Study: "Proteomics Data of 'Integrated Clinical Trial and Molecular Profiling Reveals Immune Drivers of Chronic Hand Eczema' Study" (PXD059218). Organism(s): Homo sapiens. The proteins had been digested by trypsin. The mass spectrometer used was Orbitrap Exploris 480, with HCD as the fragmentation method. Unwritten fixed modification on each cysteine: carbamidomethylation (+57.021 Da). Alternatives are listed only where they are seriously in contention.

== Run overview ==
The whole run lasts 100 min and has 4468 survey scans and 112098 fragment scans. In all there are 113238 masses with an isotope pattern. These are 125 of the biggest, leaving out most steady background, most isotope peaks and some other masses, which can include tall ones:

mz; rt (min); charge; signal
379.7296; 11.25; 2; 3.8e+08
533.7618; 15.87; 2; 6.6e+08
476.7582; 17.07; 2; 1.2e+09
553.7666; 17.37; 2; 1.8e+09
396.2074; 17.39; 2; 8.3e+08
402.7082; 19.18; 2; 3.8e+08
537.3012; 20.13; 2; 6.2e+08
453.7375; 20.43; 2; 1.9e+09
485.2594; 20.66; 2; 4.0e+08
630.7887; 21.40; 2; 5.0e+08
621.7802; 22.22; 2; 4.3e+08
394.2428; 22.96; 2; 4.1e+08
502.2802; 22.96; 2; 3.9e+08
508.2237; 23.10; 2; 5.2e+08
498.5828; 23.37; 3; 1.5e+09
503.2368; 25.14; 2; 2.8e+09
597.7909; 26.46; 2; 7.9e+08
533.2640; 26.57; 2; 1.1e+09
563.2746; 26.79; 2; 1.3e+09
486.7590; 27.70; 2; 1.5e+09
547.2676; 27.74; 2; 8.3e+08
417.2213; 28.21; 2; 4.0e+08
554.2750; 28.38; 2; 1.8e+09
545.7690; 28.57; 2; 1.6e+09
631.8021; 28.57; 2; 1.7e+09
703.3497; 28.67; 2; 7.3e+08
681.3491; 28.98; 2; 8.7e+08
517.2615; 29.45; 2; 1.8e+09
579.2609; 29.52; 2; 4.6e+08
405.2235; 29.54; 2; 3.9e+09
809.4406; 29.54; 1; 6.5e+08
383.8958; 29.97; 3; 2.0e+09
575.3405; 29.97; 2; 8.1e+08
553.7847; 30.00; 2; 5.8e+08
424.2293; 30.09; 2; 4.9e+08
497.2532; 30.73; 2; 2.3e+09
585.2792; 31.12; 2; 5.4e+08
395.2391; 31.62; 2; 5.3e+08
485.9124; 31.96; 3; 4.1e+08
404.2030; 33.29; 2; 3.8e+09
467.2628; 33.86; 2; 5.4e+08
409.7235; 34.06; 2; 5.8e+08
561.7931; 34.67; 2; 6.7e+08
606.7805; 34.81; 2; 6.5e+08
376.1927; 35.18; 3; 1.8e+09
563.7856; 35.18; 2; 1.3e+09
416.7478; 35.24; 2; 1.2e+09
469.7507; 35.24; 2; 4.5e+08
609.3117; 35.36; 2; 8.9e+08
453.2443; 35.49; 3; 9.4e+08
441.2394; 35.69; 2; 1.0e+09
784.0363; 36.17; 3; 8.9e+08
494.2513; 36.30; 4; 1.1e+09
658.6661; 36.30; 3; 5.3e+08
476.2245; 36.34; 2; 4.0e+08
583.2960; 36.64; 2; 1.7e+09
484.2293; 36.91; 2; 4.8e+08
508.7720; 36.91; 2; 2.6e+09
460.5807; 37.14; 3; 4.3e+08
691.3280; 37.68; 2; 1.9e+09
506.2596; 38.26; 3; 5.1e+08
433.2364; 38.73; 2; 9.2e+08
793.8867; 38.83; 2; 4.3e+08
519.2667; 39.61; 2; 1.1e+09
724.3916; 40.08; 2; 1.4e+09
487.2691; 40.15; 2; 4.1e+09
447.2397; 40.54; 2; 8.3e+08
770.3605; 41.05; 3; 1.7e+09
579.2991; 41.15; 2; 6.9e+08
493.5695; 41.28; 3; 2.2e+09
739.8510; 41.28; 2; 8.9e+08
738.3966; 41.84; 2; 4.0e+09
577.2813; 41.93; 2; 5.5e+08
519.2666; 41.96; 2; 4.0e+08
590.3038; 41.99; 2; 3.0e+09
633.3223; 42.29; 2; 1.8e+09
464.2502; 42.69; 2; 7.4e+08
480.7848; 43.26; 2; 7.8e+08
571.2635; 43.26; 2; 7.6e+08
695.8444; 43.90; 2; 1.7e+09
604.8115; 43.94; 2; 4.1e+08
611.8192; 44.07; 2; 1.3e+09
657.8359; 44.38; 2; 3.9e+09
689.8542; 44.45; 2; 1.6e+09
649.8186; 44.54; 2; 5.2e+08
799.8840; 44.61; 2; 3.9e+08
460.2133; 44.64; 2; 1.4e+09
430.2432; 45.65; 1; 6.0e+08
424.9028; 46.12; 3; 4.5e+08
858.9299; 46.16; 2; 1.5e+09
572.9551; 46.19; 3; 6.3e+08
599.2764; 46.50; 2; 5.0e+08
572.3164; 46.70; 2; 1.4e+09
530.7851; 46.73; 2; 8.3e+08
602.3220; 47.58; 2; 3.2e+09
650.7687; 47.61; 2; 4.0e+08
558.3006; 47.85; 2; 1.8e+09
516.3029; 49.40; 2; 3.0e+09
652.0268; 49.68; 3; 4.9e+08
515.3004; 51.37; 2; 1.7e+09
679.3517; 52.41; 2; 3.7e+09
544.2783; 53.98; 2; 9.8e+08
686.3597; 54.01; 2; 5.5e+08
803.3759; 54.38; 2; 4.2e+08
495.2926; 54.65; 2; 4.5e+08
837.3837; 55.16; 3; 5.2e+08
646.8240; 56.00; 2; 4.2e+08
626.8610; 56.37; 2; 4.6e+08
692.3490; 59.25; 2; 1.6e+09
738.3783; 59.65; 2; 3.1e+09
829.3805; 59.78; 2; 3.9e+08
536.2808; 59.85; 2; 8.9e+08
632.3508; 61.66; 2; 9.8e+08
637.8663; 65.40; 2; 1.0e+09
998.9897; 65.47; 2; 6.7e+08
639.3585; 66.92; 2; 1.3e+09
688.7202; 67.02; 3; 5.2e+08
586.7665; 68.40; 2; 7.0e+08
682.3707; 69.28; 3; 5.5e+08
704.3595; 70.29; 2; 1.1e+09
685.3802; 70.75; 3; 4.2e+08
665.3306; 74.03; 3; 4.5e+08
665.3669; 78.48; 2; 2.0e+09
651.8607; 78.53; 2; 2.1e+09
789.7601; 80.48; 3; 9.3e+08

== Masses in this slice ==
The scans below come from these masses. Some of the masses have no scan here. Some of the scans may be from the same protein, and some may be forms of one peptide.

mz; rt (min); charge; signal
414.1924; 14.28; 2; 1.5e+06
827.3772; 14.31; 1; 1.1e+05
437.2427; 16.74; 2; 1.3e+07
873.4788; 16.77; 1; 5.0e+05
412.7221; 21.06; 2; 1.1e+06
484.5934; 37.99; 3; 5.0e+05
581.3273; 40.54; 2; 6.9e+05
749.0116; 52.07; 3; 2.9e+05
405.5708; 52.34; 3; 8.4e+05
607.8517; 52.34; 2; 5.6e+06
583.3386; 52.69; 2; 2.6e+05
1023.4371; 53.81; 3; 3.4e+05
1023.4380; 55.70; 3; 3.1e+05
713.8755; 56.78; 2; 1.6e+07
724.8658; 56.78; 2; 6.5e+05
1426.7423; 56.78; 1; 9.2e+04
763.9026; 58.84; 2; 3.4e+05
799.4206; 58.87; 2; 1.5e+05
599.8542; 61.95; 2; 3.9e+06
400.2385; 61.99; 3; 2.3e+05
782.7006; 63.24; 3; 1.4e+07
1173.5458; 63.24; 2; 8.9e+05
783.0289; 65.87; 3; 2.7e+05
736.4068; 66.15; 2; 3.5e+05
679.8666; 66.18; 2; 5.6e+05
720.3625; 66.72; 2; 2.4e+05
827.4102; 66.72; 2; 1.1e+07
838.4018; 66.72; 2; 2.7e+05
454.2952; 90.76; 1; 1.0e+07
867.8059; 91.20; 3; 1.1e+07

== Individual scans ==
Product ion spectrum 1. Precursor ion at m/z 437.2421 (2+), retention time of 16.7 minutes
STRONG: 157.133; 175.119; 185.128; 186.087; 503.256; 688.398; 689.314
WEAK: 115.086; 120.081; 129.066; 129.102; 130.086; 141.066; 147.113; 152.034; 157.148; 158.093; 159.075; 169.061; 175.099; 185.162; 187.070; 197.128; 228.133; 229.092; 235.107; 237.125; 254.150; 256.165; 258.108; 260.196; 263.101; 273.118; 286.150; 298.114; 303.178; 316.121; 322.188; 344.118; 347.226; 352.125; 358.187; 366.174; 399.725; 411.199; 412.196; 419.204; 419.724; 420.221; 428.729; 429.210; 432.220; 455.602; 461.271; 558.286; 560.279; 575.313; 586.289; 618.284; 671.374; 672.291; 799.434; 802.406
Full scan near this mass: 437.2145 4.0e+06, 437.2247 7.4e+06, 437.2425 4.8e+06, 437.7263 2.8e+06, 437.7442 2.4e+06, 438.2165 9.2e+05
First choice: GQINNSIK - firm
Source protein: Serpin B5 (SERPINB5, P36952)
Fragment assignments:
ion	m/z
y6	688.40
b2	186.09
y5	575.31
b2-NH3	169.06
y1	147.11
y4	461.27
a2	158.09
internal-INNS	429.21
y1-NH3	130.09
y7-NH3	799.43
y7-H2O^2	399.73
y5-NH3	558.29
y1-H2O	129.10
y3	347.23
y2	260.20
precursor-NH3^2	428.73
y6-NH3	671.37

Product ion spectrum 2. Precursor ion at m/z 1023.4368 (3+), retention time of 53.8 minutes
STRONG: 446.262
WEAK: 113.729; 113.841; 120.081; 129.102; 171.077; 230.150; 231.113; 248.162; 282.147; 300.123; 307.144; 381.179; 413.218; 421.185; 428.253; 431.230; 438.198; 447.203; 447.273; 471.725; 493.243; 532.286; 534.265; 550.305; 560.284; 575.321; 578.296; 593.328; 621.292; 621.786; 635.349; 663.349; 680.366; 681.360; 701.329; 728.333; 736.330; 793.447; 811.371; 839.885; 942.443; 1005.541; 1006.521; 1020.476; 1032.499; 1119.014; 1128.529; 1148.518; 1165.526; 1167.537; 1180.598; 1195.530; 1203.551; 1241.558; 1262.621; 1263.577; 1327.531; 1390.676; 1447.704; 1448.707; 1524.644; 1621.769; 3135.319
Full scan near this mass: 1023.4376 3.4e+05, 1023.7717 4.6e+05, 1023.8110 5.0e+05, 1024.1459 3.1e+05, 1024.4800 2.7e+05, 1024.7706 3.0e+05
First choice: TDTKPVQMMNM(+15.99)EATFCM(+15.99)GNIDSINCK - fair or TDTKPVQMM(+15.99)NMEATFCM(+15.99)GNIDSINCK - speculative or TDTKPVQM(+15.99)MNMEATFCM(+15.99)GNIDSINCK - speculative
Localization is not certain.
Source protein: Serpin B5 (SERPINB5, P36952)
Fragment assignments for the first candidate:
ion	m/z
y5	621.29
y3	421.19
y6	736.33
y9	1020.48
y1-H2O	129.10
Imm-F	120.08
y2	307.14
b3-H2O	300.12
y10	1167.54
y11	1327.53
y4	534.27
b10-H2O	1128.53
b9	1032.50

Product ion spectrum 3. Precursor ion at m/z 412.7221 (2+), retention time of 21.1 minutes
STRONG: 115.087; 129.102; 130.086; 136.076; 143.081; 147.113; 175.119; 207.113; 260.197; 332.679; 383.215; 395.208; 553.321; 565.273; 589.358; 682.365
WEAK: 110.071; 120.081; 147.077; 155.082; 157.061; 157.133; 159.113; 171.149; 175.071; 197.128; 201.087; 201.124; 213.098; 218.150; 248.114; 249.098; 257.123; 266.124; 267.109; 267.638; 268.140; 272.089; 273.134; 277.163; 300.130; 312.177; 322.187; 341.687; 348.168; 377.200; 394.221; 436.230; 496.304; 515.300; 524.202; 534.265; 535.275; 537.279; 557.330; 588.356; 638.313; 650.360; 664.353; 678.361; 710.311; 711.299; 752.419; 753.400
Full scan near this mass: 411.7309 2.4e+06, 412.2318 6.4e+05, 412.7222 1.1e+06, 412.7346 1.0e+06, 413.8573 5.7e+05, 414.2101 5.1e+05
First choice: AAEGLAHR - firm
Source protein: Protein FAM25A (FAM25A, B3EWG3)
Fragment assignments:
ion	m/z
y5	553.32
a2	115.09
y6	682.37
b2	143.08
y6-H2O^2	332.68
y1	175.12
y3	383.22
Imm-H	110.07
y7^2	377.20
internal-LAH	322.19
y7	753.40
y5^2	277.16
y2	312.18
y6-H2O	664.35
y4	496.30
y6^2	341.69

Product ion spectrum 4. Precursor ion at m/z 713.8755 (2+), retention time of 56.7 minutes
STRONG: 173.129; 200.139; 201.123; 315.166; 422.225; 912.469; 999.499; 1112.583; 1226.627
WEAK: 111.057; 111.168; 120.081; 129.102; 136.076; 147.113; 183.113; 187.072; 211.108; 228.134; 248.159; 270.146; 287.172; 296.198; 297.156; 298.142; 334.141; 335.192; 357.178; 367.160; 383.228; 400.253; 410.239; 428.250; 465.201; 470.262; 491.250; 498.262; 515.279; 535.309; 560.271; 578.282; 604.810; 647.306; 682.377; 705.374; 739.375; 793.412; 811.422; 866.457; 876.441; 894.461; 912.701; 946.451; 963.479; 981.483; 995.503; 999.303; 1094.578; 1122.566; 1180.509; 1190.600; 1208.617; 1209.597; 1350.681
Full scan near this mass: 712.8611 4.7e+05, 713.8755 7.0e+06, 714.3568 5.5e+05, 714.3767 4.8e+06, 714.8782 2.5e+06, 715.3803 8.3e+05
First choice: SLNLSTEFISSTK - firm
Source protein: Serpin B5 (SERPINB5, P36952)
Fragment assignments:
ion	m/z
y9	999.50
a2	173.13
b3	315.17
b2	201.12
y8	912.47
y11	1226.63
internal-LN-CO	200.14
y4	422.23
y10	1112.58
internal-LN	228.13
y6	682.38
y7	811.42
y5	535.31
y3	335.19
y9-H2O	981.48
y11-NH3	1209.60
Imm-F	120.08
b4	428.25
b3-H2O	297.16
y10-H2O	1094.58
a4	400.25
y1	147.11
internal-STEF	465.20
b2-H2O	183.11
y2	248.16
a3	287.17
y1-H2O	129.10
y8-H2O	894.46
y9-H2O^2	491.25
y11-H2O	1208.62
b3-NH3	298.14
y11-H2O^2	604.81
b4-H2O	410.24
y7-H2O	793.41
b5	515.28

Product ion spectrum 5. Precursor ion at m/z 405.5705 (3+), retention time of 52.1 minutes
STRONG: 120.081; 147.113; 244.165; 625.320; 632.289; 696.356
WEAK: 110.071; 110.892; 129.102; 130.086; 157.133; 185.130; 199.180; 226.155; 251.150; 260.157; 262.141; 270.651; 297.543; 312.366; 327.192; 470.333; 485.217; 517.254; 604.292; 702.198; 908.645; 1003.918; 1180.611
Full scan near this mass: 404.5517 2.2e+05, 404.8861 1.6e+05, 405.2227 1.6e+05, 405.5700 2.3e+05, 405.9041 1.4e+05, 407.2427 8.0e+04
First choice: HLSM(+15.99)FILLPK - firm
Source protein: Serpin B5 (SERPINB5, P36952)
Fragment assignments:
ion	m/z
Imm-F	120.08
y2	244.17
y1	147.11
b5	632.29
y4	470.33
y1-H2O	129.10
b2	251.15
b4	485.22
a5	604.29
Imm-H	110.07
y1-NH3	130.09
y2-H2O	226.16

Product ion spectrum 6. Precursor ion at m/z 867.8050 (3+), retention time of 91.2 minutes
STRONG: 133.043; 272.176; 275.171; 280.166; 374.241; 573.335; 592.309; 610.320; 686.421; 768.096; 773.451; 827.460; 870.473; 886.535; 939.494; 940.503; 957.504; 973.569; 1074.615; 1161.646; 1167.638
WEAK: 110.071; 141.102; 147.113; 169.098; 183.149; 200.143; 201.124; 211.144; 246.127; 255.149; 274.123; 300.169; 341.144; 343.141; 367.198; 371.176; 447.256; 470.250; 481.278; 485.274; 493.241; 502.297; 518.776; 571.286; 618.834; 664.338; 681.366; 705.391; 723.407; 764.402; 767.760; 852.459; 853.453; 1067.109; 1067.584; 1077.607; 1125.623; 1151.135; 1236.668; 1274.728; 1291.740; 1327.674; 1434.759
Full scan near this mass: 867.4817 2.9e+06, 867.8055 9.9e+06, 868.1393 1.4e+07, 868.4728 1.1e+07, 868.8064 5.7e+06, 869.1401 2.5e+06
First choice: EPLGNVLFSPICLSTSLSLAQVGAK - firm
Source protein: Serpin B5 (SERPINB5, P36952)
Fragment assignments:
ion	m/z
y8	773.45
b6-H2O	592.31
y10	973.57
b9	957.50
y12	1161.65
y6	573.34
Imm-C(cam)	133.04
y9	886.54
b11	1167.64
y11	1074.62
y7	686.42
b9-H2O+i	940.50
y3	275.17
b9-H2O	939.49
y4	374.24
b8	870.47
b6	610.32
b7-H2O	705.39
internal-PIC	371.18
b8-NH3	853.45
b5-H2O	493.24
y5	502.30
b7	723.41
b12	1327.67
y1	147.11
y24^2	1236.67
internal-IC-CO	246.13
y13	1274.73
internal-PL-CO	183.15
y14	1434.76
internal-IC	274.12
b8-H2O	852.46
y5-NH3	485.27
y2-NH3	201.12
internal-PLGNV	481.28
internal-PL	211.14
Further peaks fit a co-eluting peptide: WLPAGDALLQMITIHLPSPVTAQK (3+), giving b2 300.17, y4 447.26, y8 827.46, y10 1077.61, y12 1291.74

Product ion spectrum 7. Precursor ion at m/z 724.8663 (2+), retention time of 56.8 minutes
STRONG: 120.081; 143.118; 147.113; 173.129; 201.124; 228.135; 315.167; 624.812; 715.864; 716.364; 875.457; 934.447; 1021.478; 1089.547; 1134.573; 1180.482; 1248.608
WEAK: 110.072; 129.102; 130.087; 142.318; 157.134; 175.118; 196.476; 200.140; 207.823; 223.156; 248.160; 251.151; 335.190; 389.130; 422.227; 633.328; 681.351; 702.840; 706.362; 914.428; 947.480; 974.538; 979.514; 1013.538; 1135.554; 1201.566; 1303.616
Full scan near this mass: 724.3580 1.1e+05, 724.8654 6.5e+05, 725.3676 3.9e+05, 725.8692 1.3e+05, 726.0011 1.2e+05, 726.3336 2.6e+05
Against scan 4, the neutral mass is about 21.98 Da heavier. The peaks in common include that scan's b2, b3, y1, y2, y3 and y4. Moved by the same mass: that scan's y8 to 934.45, y9 to 1021.48, y10 to 1134.57, y11 to 1248.61.
First choice: SLNLSTEFISSTK, carrying a sodium ion in place of a proton (+21.982 Da) at an undetermined site - good
Source protein: Serpin B5 (SERPINB5, P36952)
Fragment assignments:
ion	m/z
a2	173.13
y9	1021.48
y11	1248.61
y11^2	624.81
b2	201.12
precursor-NH3^2	716.36
y1	147.11
b3	315.17
y10	1134.57
internal-LN	228.14
precursor-H2O^2	715.86
y8	934.45
Imm-F	120.08
y1-H2O	129.10
y1-NH3	130.09
y4	422.23
y2	248.16
y12^2	681.35
b11	1201.57
y3	335.19
b8	914.43
internal-LN-CO	200.14

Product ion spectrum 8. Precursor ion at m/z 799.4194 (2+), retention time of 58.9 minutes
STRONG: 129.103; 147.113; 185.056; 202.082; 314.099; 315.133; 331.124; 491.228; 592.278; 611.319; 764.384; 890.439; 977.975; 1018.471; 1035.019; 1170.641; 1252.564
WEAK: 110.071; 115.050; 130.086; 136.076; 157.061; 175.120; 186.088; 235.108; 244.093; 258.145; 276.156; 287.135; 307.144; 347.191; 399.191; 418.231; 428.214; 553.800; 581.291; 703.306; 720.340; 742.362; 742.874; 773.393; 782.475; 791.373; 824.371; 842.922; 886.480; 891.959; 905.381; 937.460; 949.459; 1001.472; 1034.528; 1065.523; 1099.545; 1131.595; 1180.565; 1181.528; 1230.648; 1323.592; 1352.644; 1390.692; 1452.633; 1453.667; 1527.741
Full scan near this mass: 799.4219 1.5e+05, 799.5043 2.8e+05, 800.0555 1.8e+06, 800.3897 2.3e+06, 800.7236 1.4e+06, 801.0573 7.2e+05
First choice: ANEIGQVLHFENVK - good
Source protein: Serpin B5 (SERPINB5, P36952)
Fragment assignments:
ion	m/z
y1	147.11
y1-H2O	129.10
b3	315.13
y10	1170.64
b2	186.09
y1-NH3	130.09
Imm-H	110.07
y6	773.39
y7	886.48
a3	287.14
b4	428.21

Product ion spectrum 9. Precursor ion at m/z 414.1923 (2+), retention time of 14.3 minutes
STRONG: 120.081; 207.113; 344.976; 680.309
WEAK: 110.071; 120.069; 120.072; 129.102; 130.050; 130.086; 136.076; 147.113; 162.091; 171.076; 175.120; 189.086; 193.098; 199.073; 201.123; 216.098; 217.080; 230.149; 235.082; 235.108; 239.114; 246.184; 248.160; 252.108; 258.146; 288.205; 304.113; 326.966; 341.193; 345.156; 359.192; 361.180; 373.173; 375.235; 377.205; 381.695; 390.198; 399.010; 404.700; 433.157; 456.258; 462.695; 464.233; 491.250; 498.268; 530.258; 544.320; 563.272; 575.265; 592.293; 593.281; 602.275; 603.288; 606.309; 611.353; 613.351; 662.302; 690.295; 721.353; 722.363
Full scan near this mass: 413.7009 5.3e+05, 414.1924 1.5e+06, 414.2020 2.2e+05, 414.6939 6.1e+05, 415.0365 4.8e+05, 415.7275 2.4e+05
First choice: FSESETK - firm
Source protein: Serpin B5 (SERPINB5, P36952)
Fragment assignments:
ion	m/z
Imm-F	120.08
a2	207.11
y6	680.31
y5	593.28
y2	248.16
y1-H2O	129.10
y1	147.11
y4	464.23
b2	235.11
y5-H2O	575.27
internal-SE	217.08
internal-SE-CO	189.09
y1-NH3	130.09
y6-H2O	662.30
internal-SE-H2O	199.07
y2-H2O	230.15
y3	377.21
y3-H2O	359.19
internal-SESE	433.16
internal-SES	304.11

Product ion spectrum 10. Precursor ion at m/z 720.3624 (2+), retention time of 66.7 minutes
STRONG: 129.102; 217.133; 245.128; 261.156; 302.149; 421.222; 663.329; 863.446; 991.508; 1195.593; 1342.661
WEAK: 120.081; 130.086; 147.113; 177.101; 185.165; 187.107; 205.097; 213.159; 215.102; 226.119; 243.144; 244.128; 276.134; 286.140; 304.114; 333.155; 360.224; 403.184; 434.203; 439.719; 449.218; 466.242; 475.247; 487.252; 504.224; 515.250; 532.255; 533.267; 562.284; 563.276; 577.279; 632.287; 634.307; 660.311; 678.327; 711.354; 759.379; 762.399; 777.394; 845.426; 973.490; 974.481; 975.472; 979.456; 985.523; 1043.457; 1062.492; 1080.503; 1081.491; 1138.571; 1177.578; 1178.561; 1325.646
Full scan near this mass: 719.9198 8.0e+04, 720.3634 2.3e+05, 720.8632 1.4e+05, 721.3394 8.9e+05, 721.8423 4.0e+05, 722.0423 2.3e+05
First choice: PFGFQTVTSDVNK - firm
Source protein: Serpin B5 (SERPINB5, P36952)
Fragment assignments:
ion	m/z
a2	217.13
y11	1195.59
y8	863.45
y6	663.33
b3	302.15
b2	245.13
y2	261.16
y1-H2O	129.10
y9	991.51
y12	1342.66
a4	421.22
Imm-F	120.08
y7	762.40
y1	147.11
y9-NH3	974.48
b4	449.22
b5	577.28
y3	360.22
y5	562.28
b10	1080.50
y10	1138.57
b6-H2O	660.31
y2-NH3	244.13
y1-NH3	130.09
b7-H2O	759.38
y11-NH3	1178.56
b6	678.33
y9-H2O	973.49
b7	777.39
y4	475.25
internal-DV	215.10
precursor-H2O^2	711.35
y9-H2O^2	487.25
internal-FG	205.10
y11-H2O	1177.58
internal-FQ	276.13
internal-VTSD	403.18
internal-GFQT	434.20
y2-H2O	243.14
internal-TSD	304.11
internal-FG-CO	177.10
internal-GFQ	333.16
internal-DV-CO	187.11
y12-NH3	1325.65
b10-H2O	1062.49

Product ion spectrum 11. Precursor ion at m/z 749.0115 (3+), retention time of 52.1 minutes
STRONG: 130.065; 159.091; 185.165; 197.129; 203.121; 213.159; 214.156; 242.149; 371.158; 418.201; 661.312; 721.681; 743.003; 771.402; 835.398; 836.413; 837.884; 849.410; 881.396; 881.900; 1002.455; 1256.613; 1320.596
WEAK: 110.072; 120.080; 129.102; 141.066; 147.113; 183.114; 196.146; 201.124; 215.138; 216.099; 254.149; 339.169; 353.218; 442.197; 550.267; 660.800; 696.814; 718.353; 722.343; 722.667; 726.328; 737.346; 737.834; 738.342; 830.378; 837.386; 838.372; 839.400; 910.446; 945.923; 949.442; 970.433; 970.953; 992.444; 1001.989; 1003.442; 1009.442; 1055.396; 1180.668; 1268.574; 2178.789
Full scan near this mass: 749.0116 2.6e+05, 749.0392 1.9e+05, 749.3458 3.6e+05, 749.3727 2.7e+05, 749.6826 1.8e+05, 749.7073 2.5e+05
First choice: QLNSESLSQWTNPSTM(+15.99)ANAK + a sodium ion in place of a proton (+21.982 Da) (site open) - tentative
Source protein: Serpin B5 (SERPINB5, P36952), if the peptide is right
Fragment assignments:
ion	m/z
Imm-W	159.09
a2	214.16
y8	835.40
precursor-H2O^3	743.00
y18^2	1002.46
b8	881.40
y8^2	418.20
y8-CH4SO	771.40
b2	242.15
y13^2	726.33
y1-H2O	129.10
y9	949.44
b9-NH3	992.44
b9	1009.44
y7	738.34
y1	147.11
y18-CH4SO^2	970.43
y2-NH3	201.12
y5	550.27
b3-NH3	339.17

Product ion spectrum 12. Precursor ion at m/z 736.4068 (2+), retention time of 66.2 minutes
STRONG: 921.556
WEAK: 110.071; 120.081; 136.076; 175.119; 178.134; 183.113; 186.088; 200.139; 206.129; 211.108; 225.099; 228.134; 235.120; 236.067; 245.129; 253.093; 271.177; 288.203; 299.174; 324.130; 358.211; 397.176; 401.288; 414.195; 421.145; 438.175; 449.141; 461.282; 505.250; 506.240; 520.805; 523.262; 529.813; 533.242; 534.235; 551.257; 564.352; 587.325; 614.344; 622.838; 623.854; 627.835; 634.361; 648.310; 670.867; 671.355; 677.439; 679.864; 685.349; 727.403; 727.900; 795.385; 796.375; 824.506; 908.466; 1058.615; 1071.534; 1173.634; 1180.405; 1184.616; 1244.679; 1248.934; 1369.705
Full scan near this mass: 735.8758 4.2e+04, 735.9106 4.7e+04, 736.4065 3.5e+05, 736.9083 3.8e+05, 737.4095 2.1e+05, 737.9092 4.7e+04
First choice: LNADHPFIYIIR - firm
Source protein: Serpin B5 (SERPINB5, P36952)
Fragment assignments:
ion	m/z
y7	921.56
Imm-H	110.07
b5	551.26
a5	523.26
y8	1058.62
b2	228.13
y1	175.12
y8^2	529.81
y6	824.51
precursor-NH3^2	727.90
y11^2	679.86
precursor-H2O^2	727.40
y4	564.35
b4	414.20
y10^2	622.84
y9	1173.63
y10	1244.68
internal-ADH	324.13
y5	677.44
b9	1071.53
internal-DH	253.09
internal-NADH	438.18
b7	795.39
b8	908.47
y11-NH3^2	671.36
internal-DH-CO	225.10
y9^2	587.33
Imm-F	120.08
y3	401.29
y7^2	461.28
y2	288.20
b10	1184.62
internal-NA	186.09
b2-NH3	211.11
b5-NH3	534.24
internal-PFIYI	634.36
internal-HP	235.12
b3	299.17
b6	648.31
internal-PF	245.13
b5-H2O	533.24
a2	200.14
Imm-Y	136.08
b4-NH3	397.18
internal-PFI	358.21
y11-H2O^2	670.87
a3	271.18

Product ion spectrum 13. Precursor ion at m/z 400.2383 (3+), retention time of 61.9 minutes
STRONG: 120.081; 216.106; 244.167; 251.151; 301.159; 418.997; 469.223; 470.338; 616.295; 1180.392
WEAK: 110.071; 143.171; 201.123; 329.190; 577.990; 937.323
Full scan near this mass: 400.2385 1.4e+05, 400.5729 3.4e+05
Against scan 5, this peptide measures about 16.00 Da lighter. The peaks in common include that scan's b2, y2 and y4. Moved by the same mass: scan 5's b4 to 469.22, b5 to 616.30.
First choice: HLSMFILLPK - firm
Source protein: Serpin B5 (SERPINB5, P36952)
Fragment assignments:
ion	m/z
y2	244.17
Imm-F	120.08
y4	470.34
b4	469.22
b5	616.30
b2	251.15
Imm-H	110.07
internal-LS	201.12

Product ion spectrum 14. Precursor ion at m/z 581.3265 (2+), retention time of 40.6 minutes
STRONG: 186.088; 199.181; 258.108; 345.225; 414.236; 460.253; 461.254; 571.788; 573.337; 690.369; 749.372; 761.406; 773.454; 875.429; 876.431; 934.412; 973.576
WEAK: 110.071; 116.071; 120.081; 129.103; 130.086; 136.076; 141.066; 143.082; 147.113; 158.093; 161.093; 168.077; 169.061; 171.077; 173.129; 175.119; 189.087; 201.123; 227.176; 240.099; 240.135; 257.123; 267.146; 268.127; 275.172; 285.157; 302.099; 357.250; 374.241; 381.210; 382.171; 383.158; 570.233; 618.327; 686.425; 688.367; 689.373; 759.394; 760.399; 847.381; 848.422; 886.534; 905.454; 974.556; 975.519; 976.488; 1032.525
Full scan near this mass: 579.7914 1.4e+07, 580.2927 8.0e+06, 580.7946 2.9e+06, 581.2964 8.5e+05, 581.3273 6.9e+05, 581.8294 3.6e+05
Against scan 6, the neutral mass is about 1439.75 Da lighter. Recurring here: that scan's y1, y3, y4, y6, y7, y8, y9 and y10.
First choice: STSLSLAQVGAK - firm
Source protein: Serpin B5 (SERPINB5, P36952)
Fragment assignments:
ion	m/z
y8	773.45
y6	573.34
b3-H2O	258.11
y10	973.58
y7	686.43
b2	189.09
y1-H2O	129.10
y1	147.11
a2	161.09
b2-H2O	171.08
y9	886.53
y4	374.24
y3	275.17
y1-NH3	130.09
internal-QVG	285.16
y2-NH3	201.12

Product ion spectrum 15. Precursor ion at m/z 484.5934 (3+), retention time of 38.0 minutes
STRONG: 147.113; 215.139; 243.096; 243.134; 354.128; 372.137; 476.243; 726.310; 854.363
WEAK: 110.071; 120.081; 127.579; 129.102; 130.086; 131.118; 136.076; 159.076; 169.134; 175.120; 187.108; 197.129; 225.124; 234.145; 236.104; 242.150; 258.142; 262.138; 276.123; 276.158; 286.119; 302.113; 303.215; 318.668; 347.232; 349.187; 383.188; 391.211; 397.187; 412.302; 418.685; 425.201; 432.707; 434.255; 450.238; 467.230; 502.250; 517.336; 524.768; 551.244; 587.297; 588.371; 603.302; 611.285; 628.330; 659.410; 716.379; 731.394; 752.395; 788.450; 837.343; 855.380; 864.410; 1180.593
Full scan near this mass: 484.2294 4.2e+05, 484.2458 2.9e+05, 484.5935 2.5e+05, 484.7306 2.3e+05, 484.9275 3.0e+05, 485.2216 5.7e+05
First choice: PVGHCLEAAAVLSK - firm
Source protein: Pyruvate dehydrogenase E1 component subunit beta, mitochondrial (PDHB, P11177)
Fragment assignments:
ion	m/z
y4-NH3^2	215.14
y1	147.11
Imm-H	110.07
y1-H2O	129.10
internal-AAV	242.15
y1-NH3	130.09
y2	234.15
b7^2	397.19
y8	788.45
b5	551.24
y7	659.41
a2	169.13
b8^2	432.71
y6	588.37
y3	347.23
b5^2	276.12
y12^2	628.33
y5	517.34
b2	197.13
b8	864.41
b4	391.21

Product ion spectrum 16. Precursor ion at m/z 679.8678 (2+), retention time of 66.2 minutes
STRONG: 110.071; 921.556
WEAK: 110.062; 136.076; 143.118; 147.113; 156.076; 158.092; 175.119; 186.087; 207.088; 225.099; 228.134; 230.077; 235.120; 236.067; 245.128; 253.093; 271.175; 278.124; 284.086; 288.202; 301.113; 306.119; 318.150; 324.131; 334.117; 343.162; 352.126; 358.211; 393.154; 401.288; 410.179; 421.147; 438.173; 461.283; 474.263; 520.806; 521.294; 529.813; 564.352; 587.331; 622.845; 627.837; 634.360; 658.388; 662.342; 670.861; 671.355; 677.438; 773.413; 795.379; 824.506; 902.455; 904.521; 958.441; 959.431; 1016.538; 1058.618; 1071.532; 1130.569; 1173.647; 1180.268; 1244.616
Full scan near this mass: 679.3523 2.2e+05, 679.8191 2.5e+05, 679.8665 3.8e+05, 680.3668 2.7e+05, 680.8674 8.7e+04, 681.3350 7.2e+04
Compared with scan 12, the neutral mass is about 113.08 Da lighter. The peaks in common include that scan's y6, y7, y7^2, y8, y8^2, y9, y9^2 and y10^2. Shifted by that mass: that scan's b4 to 301.11 (b3 here), b5 to 438.17 (b4 here), b8 to 795.38 (b7 here), b9 to 958.44 (b8 here), b10 to 1071.53 (b9 here).
First choice: NADHPFIYIIR - firm
Source protein: Serpin B5 (SERPINB5, P36952)
Fragment assignments:
ion	m/z
y7	921.56
Imm-H	110.07
b4	438.17
a4	410.18
precursor-NH3^2	671.36
y8	1058.62
y1	175.12
y6	824.51
y8^2	529.81
b2	186.09
internal-DH-CO	225.10
internal-DH	253.09
a2	158.09
y7^2	461.28
y4	564.35
y5	677.44
precursor-H2O^2	670.86
b4-NH3	421.15
y8-NH3^2	521.29
y9	1173.65
y9^2	587.33
y7-NH3	904.52
y10^2	622.85
internal-ADH	324.13
b3	301.11
b8	958.44
b9	1071.53
internal-PF	245.13
internal-HP	235.12
Imm-Y	136.08
y2	288.20
internal-PFI	358.21
y3	401.29
y2-NH3	271.18
b7	795.38
b3-NH3	284.09
internal-PFIYI	634.36

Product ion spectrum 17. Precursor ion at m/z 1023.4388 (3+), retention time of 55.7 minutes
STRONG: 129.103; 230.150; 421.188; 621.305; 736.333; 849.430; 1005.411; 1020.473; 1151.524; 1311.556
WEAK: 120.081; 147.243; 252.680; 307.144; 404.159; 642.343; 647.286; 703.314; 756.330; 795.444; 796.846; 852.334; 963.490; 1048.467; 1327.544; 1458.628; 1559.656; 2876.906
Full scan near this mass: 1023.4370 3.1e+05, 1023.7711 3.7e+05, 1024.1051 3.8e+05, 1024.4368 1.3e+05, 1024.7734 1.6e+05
First choice: TDTKPVQM(+15.99)MNM(+15.99)EATFCMGNIDSINCK - tentative or TDTKPVQMM(+15.99)NM(+15.99)EATFCMGNIDSINCK - speculative or TDTKPVQM(+15.99)M(+15.99)NMEATFCMGNIDSINCK - speculative
Localization is not certain.
Source protein: Serpin B5 (SERPINB5, P36952)
Fragment assignments for the first candidate:
ion	m/z
y9	1020.47
y6	736.33
y1-H2O	129.10
y3	421.19
y5	621.31
y11	1311.56
internal-TK	230.15
y10	1151.52
y7	849.43
b14-H2O^2	796.85
y13	1559.66
y2	307.14
Imm-F	120.08
b6	642.34
y12	1458.63
y3-NH3	404.16

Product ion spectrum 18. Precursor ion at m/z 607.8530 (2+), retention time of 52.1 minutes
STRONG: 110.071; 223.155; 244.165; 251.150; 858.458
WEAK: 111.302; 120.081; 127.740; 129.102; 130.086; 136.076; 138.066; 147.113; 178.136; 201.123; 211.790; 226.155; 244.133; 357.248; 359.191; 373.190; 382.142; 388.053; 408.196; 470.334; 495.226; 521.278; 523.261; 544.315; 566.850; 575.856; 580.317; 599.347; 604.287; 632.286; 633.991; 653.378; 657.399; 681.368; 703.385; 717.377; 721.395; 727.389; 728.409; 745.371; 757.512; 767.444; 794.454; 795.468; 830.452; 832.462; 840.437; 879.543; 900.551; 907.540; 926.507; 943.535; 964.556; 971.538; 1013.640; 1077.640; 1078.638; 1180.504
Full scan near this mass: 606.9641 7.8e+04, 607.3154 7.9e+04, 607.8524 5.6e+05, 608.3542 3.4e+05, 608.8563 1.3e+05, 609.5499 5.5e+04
Same neutral mass as scan 5, at another charge and at about the same time. The peaks in common include that scan's b2, b5, y1, y2 and y4.
First choice: HLSM(+15.99)FILLPK - firm
Source protein: Serpin B5 (SERPINB5, P36952)
Fragment assignments:
ion	m/z
y2	244.17
Imm-H	110.07
b2	251.15
a2	223.16
b7	858.46
y1-H2O	129.10
b8	971.54
b6	745.37
y1	147.11
y2-H2O	226.16
precursor-CH4SO^2	575.86
y8	964.56
y8-CH4SO	900.55
b5	632.29
b7-CH4SO	794.45
b8-CH4SO	907.54
y3	357.25
internal-LSM(+15.99)F	495.23
Imm-F	120.08
y9-CH4SO	1013.64
y1-NH3	130.09
b6-CH4SO	681.37
b6^2	373.19
y9+i	1078.64
a6	717.38
y9	1077.64
internal-LS	201.12
internal-M(+15.99)FI	408.20
internal-SM(+15.99)F	382.14
internal-M(+15.99)FIL	521.28
b7-H2O	840.44
y4	470.33

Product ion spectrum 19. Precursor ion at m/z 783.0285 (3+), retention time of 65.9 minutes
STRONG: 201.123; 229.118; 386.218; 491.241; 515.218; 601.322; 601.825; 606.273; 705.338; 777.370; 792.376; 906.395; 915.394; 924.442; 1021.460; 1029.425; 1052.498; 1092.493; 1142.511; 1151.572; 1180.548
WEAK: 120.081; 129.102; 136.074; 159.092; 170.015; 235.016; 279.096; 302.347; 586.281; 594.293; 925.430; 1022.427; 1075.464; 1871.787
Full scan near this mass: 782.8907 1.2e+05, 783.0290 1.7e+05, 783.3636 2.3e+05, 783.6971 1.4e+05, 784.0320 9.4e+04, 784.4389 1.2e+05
First choice: DLTDGHFENILADNSVN(+0.98)DQTK - good
Source protein: Serpin B5 (SERPINB5, P36952)
Fragment assignments:
ion	m/z
b9	1029.43
b10	1142.51
y5	606.27
y6	705.34
y7	792.38
y9	1021.46
y10	1092.49
a2	201.12
b2	229.12
b8	915.39
y4	491.24
b9^2	515.22
Imm-F	120.08
y10-NH3	1075.46
y1-H2O	129.10

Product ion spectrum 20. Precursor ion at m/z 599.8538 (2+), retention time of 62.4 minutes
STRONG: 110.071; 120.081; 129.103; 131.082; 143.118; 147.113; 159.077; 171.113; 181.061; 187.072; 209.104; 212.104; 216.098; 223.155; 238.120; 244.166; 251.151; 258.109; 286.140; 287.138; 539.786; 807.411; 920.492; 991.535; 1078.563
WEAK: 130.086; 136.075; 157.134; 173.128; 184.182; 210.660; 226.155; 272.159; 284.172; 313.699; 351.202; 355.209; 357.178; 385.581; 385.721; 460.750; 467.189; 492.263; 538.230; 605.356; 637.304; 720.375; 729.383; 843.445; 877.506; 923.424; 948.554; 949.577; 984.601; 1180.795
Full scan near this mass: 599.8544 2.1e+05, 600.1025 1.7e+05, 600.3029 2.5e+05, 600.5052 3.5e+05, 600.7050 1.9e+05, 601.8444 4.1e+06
Relative to scan 5, this peptide measures about 16.00 Da lighter. Shared peaks include that scan's b2, y1 and y2.
First choice: HLSMFILLPK - good
Source protein: Serpin B5 (SERPINB5, P36952)
Fragment assignments:
ion	m/z
Imm-H	110.07
y2	244.17
y1-H2O	129.10
y1	147.11
b2	251.15
a2	223.16
Imm-F	120.08
b6	729.38
y1-NH3	130.09
y8	948.55
y2-H2O	226.16
Further peaks fit a co-eluting peptide: VADALTNAVAHVDDMPNALSALSDLHAHK (5+), giving b2 171.11, y2 284.17, b3 286.14, y3 355.21, b4 357.18, y5 605.36, y6 720.38, y7 807.41, y8 920.49, y9 991.54, y10 1078.56

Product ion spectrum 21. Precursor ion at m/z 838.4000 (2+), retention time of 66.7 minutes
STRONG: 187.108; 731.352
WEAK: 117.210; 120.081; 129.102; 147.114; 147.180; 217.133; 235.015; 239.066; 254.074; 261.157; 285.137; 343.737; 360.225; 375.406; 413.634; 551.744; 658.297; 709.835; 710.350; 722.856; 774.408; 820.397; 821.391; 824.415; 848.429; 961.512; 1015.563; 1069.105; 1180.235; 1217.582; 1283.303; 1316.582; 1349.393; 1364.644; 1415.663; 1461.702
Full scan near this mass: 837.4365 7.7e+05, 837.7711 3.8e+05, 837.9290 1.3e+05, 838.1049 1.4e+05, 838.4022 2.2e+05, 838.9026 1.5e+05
First choice: DVPFGFQTVTSDVNK plus a sodium ion in place of a proton (+21.982 Da), site not determined - tentative
Source protein: Serpin B5 (SERPINB5, P36952), if the peptide is right
Fragment assignments:
ion	m/z
y13^2	731.35
a2	187.11
b12	1316.58
y2	261.16
y13	1461.70
y11	1217.58
y12	1364.64
y1-H2O	129.10
Imm-F	120.08
y3	360.23
y1	147.11

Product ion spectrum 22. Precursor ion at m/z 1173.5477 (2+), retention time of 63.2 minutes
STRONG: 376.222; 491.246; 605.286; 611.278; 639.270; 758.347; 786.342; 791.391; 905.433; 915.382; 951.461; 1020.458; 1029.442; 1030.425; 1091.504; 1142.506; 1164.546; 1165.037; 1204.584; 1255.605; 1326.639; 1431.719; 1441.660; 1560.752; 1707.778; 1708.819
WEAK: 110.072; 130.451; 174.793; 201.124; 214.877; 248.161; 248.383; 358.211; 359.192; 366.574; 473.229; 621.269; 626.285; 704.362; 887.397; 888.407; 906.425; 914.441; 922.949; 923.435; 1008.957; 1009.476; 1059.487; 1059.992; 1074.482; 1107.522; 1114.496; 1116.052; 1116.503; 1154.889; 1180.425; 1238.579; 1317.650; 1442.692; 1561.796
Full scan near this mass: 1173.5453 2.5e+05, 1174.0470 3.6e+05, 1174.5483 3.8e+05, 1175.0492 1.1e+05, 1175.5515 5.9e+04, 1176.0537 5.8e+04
Against scan 19, this peptide measures about 0.98 Da lighter. Recurring here: scan 19's b8, b9, b10 and y4. Moved by the same mass: scan 19's y5 to 605.29, y6 to 704.36, y7 to 791.39, y9 to 1020.46, y10 to 1091.50.
First choice: DLTDGHFENILADNSVNDQTK - firm
Source protein: Serpin B5 (SERPINB5, P36952)
Fragment assignments:
ion	m/z
b10	1142.51
precursor-NH3^2	1165.04
y10	1091.50
y11	1204.58
y5	605.29
b6	639.27
b7	786.34
y8	905.43
b11	1255.61
a6	611.28
y9	1020.46
b8	915.38
b9	1029.44
precursor-H2O^2	1164.55
y14	1560.75
y17^2	951.46
y4	491.25
b13	1441.66
y7	791.39
a7	758.35
y3	376.22
y13	1431.72
b12	1326.64
y16^2	922.95
y2	248.16
y19^2+i	1059.99
y3-H2O	358.21
y3-NH3	359.19
y12	1317.65
Imm-H	110.07
y6	704.36
b11-NH3	1238.58
y18^2	1008.96
y8-NH3	888.41
y10-NH3	1074.48
b6-H2O	621.27
y20^2	1116.05
y20-NH3^2	1107.52
a2	201.12
y4-H2O	473.23
y19^2	1059.49
a8	887.40
y16-NH3^2	914.44

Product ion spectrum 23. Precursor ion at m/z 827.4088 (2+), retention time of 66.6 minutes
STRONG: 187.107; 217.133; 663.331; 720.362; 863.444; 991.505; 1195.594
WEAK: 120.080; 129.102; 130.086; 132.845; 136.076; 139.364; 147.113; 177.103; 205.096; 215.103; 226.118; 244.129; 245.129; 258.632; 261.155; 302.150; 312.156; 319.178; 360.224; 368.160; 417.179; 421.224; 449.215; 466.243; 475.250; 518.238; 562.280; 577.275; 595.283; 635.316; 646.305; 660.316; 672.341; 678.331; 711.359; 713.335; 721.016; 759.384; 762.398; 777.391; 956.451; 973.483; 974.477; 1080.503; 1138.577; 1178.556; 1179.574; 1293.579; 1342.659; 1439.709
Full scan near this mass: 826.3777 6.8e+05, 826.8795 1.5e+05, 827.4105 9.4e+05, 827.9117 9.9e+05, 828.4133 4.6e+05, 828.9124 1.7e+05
Relative to scan 10, the neutral mass is about 214.09 Da heavier. The two peak together, so the shorter may have broken off the longer in the ion source. Recurring here: that scan's y4, y5, y6, y7, y8, y10, y11 and y12.
First choice: DVPFGFQTVTSDVNK - firm
Source protein: Serpin B5 (SERPINB5, P36952)
Fragment assignments:
ion	m/z
y13^2	720.36
y11	1195.59
internal-PF-CO	217.13
y6	663.33
a2	187.11
y8	863.44
y12	1342.66
y2	261.16
internal-PFG	302.15
internal-PF	245.13
y13	1439.71
y7	762.40
y10	1138.58
internal-PFGFQ	577.28
y5	562.28
Imm-F	120.08
y1-H2O	129.10
y13-H2O^2	711.36
y1	147.11
internal-PFGF	449.22
b2	215.10
b3	312.16
y3	360.22
b11	1179.57
y2-NH3	244.13
y4	475.25
y1-NH3	130.09
y11-NH3	1178.56
internal-FG	205.10
y6-NH3	646.31
b9-H2O	973.48
internal-FG-CO	177.10

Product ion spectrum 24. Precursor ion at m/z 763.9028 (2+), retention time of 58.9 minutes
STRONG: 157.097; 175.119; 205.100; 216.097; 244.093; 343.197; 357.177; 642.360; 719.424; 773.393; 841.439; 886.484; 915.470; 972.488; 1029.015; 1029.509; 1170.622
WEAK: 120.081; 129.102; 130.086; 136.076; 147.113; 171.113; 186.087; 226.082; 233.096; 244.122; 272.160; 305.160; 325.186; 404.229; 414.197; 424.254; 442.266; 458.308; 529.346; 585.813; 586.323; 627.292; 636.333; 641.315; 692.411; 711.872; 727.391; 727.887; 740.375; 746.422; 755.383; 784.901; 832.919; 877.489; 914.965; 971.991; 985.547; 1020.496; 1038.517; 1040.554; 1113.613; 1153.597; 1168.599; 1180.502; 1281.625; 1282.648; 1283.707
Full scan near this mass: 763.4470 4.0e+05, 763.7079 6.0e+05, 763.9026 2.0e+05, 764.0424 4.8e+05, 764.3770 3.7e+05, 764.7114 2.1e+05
Relative to scan 8, this peptide measures about 71.03 Da lighter. The peaks in common include that scan's y1, y6, y7 and y10. Moved by the same mass: scan 8's b3 to 244.09 (b2 here), b4 to 357.18 (b3 here).
First choice: NEIGQVLHFENVK - firm
Source protein: Serpin B5 (SERPINB5, P36952)
Fragment assignments:
ion	m/z
b2	244.09
y10	1170.62
a2	216.10
y6	773.39
y7	886.48
b3	357.18
y3-NH3	343.20
y11^2	642.36
y11	1283.71
y8	985.55
y5	636.33
y10^2	585.81
y1	147.11
b2-H2O	226.08
precursor-NH3^2	755.38
internal-GQ	186.09
y1-NH3	130.09
y1-H2O	129.10
y9	1113.61
b6	641.32
b11	1281.63
Imm-F	120.08
b4	414.20
y10-NH3	1153.60
internal-IG	171.11

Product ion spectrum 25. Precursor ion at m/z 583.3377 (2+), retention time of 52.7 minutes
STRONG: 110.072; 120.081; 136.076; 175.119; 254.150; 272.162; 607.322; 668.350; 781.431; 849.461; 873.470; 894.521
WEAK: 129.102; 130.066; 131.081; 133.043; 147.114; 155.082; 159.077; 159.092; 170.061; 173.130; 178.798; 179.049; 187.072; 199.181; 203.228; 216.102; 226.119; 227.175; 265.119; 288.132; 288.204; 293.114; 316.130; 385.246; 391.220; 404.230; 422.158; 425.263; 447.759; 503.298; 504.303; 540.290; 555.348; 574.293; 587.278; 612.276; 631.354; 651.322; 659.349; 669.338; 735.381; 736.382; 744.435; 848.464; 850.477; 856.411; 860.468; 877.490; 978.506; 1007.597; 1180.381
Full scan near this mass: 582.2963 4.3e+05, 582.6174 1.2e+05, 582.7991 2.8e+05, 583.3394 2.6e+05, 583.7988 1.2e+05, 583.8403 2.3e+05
First choice: ASILLQDHIR - firm
Source protein: Atlastin-3 (ATL3, Q6DD88)
Fragment assignments:
ion	m/z
y6	781.43
y7	894.52
b3-H2O	254.15
y5	668.35
y1	175.12
Imm-H	110.07
b3	272.16
y4	540.29
internal-IL-CO	199.18
y3	425.26
b4	385.25
internal-IL	227.18
b2	159.08
a2	131.08
y8^2	504.30
y5-NH3	651.32
b8-H2O	860.47
y6^2	391.22
y8	1007.60
y7-NH3	877.49
y7^2	447.76
y2	288.20

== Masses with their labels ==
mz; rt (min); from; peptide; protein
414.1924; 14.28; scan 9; FSESETK; SERPINB5
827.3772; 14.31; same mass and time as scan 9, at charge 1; FSESETK; SERPINB5
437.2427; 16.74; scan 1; GQINNSIK; SERPINB5
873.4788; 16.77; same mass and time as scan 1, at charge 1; GQINNSIK; SERPINB5
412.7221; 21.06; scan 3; AAEGLAHR; FAM25A
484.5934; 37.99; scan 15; PVGHCLEAAAVLSK; PDHB
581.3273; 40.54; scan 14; STSLSLAQVGAK; SERPINB5
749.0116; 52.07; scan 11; QLNSESLSQWTNPSTM(+15.99)ANAK plus a sodium ion in place of a proton (+21.982 Da), site not determined (only a guess); SERPINB5, if the peptide is right
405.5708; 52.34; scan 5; HLSM(+15.99)FILLPK; SERPINB5
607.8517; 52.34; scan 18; HLSM(+15.99)FILLPK; SERPINB5
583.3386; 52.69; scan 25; ASILLQDHIR; ATL3
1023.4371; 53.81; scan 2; TDTKPVQMMNM(+15.99)EATFCM(+15.99)GNIDSINCK (site uncertain); SERPINB5
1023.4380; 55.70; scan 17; TDTKPVQM(+15.99)MNM(+15.99)EATFCMGNIDSINCK (site uncertain); SERPINB5
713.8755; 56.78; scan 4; SLNLSTEFISSTK; SERPINB5
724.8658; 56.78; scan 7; SLNLSTEFISSTK, carrying a sodium ion in place of a proton (+21.982 Da) at an undetermined site; SERPINB5
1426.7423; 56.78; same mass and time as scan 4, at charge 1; SLNLSTEFISSTK; SERPINB5
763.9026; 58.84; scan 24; NEIGQVLHFENVK; SERPINB5
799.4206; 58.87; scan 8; ANEIGQVLHFENVK; SERPINB5
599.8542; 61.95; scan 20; HLSMFILLPK; SERPINB5
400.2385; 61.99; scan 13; HLSMFILLPK; SERPINB5
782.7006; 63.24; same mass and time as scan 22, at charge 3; DLTDGHFENILADNSVNDQTK; SERPINB5
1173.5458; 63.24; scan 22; DLTDGHFENILADNSVNDQTK; SERPINB5
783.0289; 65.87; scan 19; DLTDGHFENILADNSVN(+0.98)DQTK; SERPINB5
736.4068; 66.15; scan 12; LNADHPFIYIIR; SERPINB5
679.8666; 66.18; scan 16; NADHPFIYIIR; SERPINB5
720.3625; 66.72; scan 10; PFGFQTVTSDVNK; SERPINB5
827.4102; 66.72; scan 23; DVPFGFQTVTSDVNK; SERPINB5
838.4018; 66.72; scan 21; DVPFGFQTVTSDVNK with a sodium ion in place of a proton (+21.982 Da) (unlocalised) (only a guess); SERPINB5, if the peptide is right
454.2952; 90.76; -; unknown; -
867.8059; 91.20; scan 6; EPLGNVLFSPICLSTSLSLAQVGAK; SERPINB5

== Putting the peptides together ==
- Scans 1, 2, 4, 5, 6, 7, 8, 9, 10, 12, 13, 14, 16, 17, 18, 19, 20, 22, 23 and 24: 14 peptides of Serpin B5 (SERPINB5, P36952). These scans cover residues 23-47, 51-79, 97-109, 130-158, 175-181, 190-215, 225-234 and 348-359 of its 375 residues. Scans 11 and 21 may belong here too.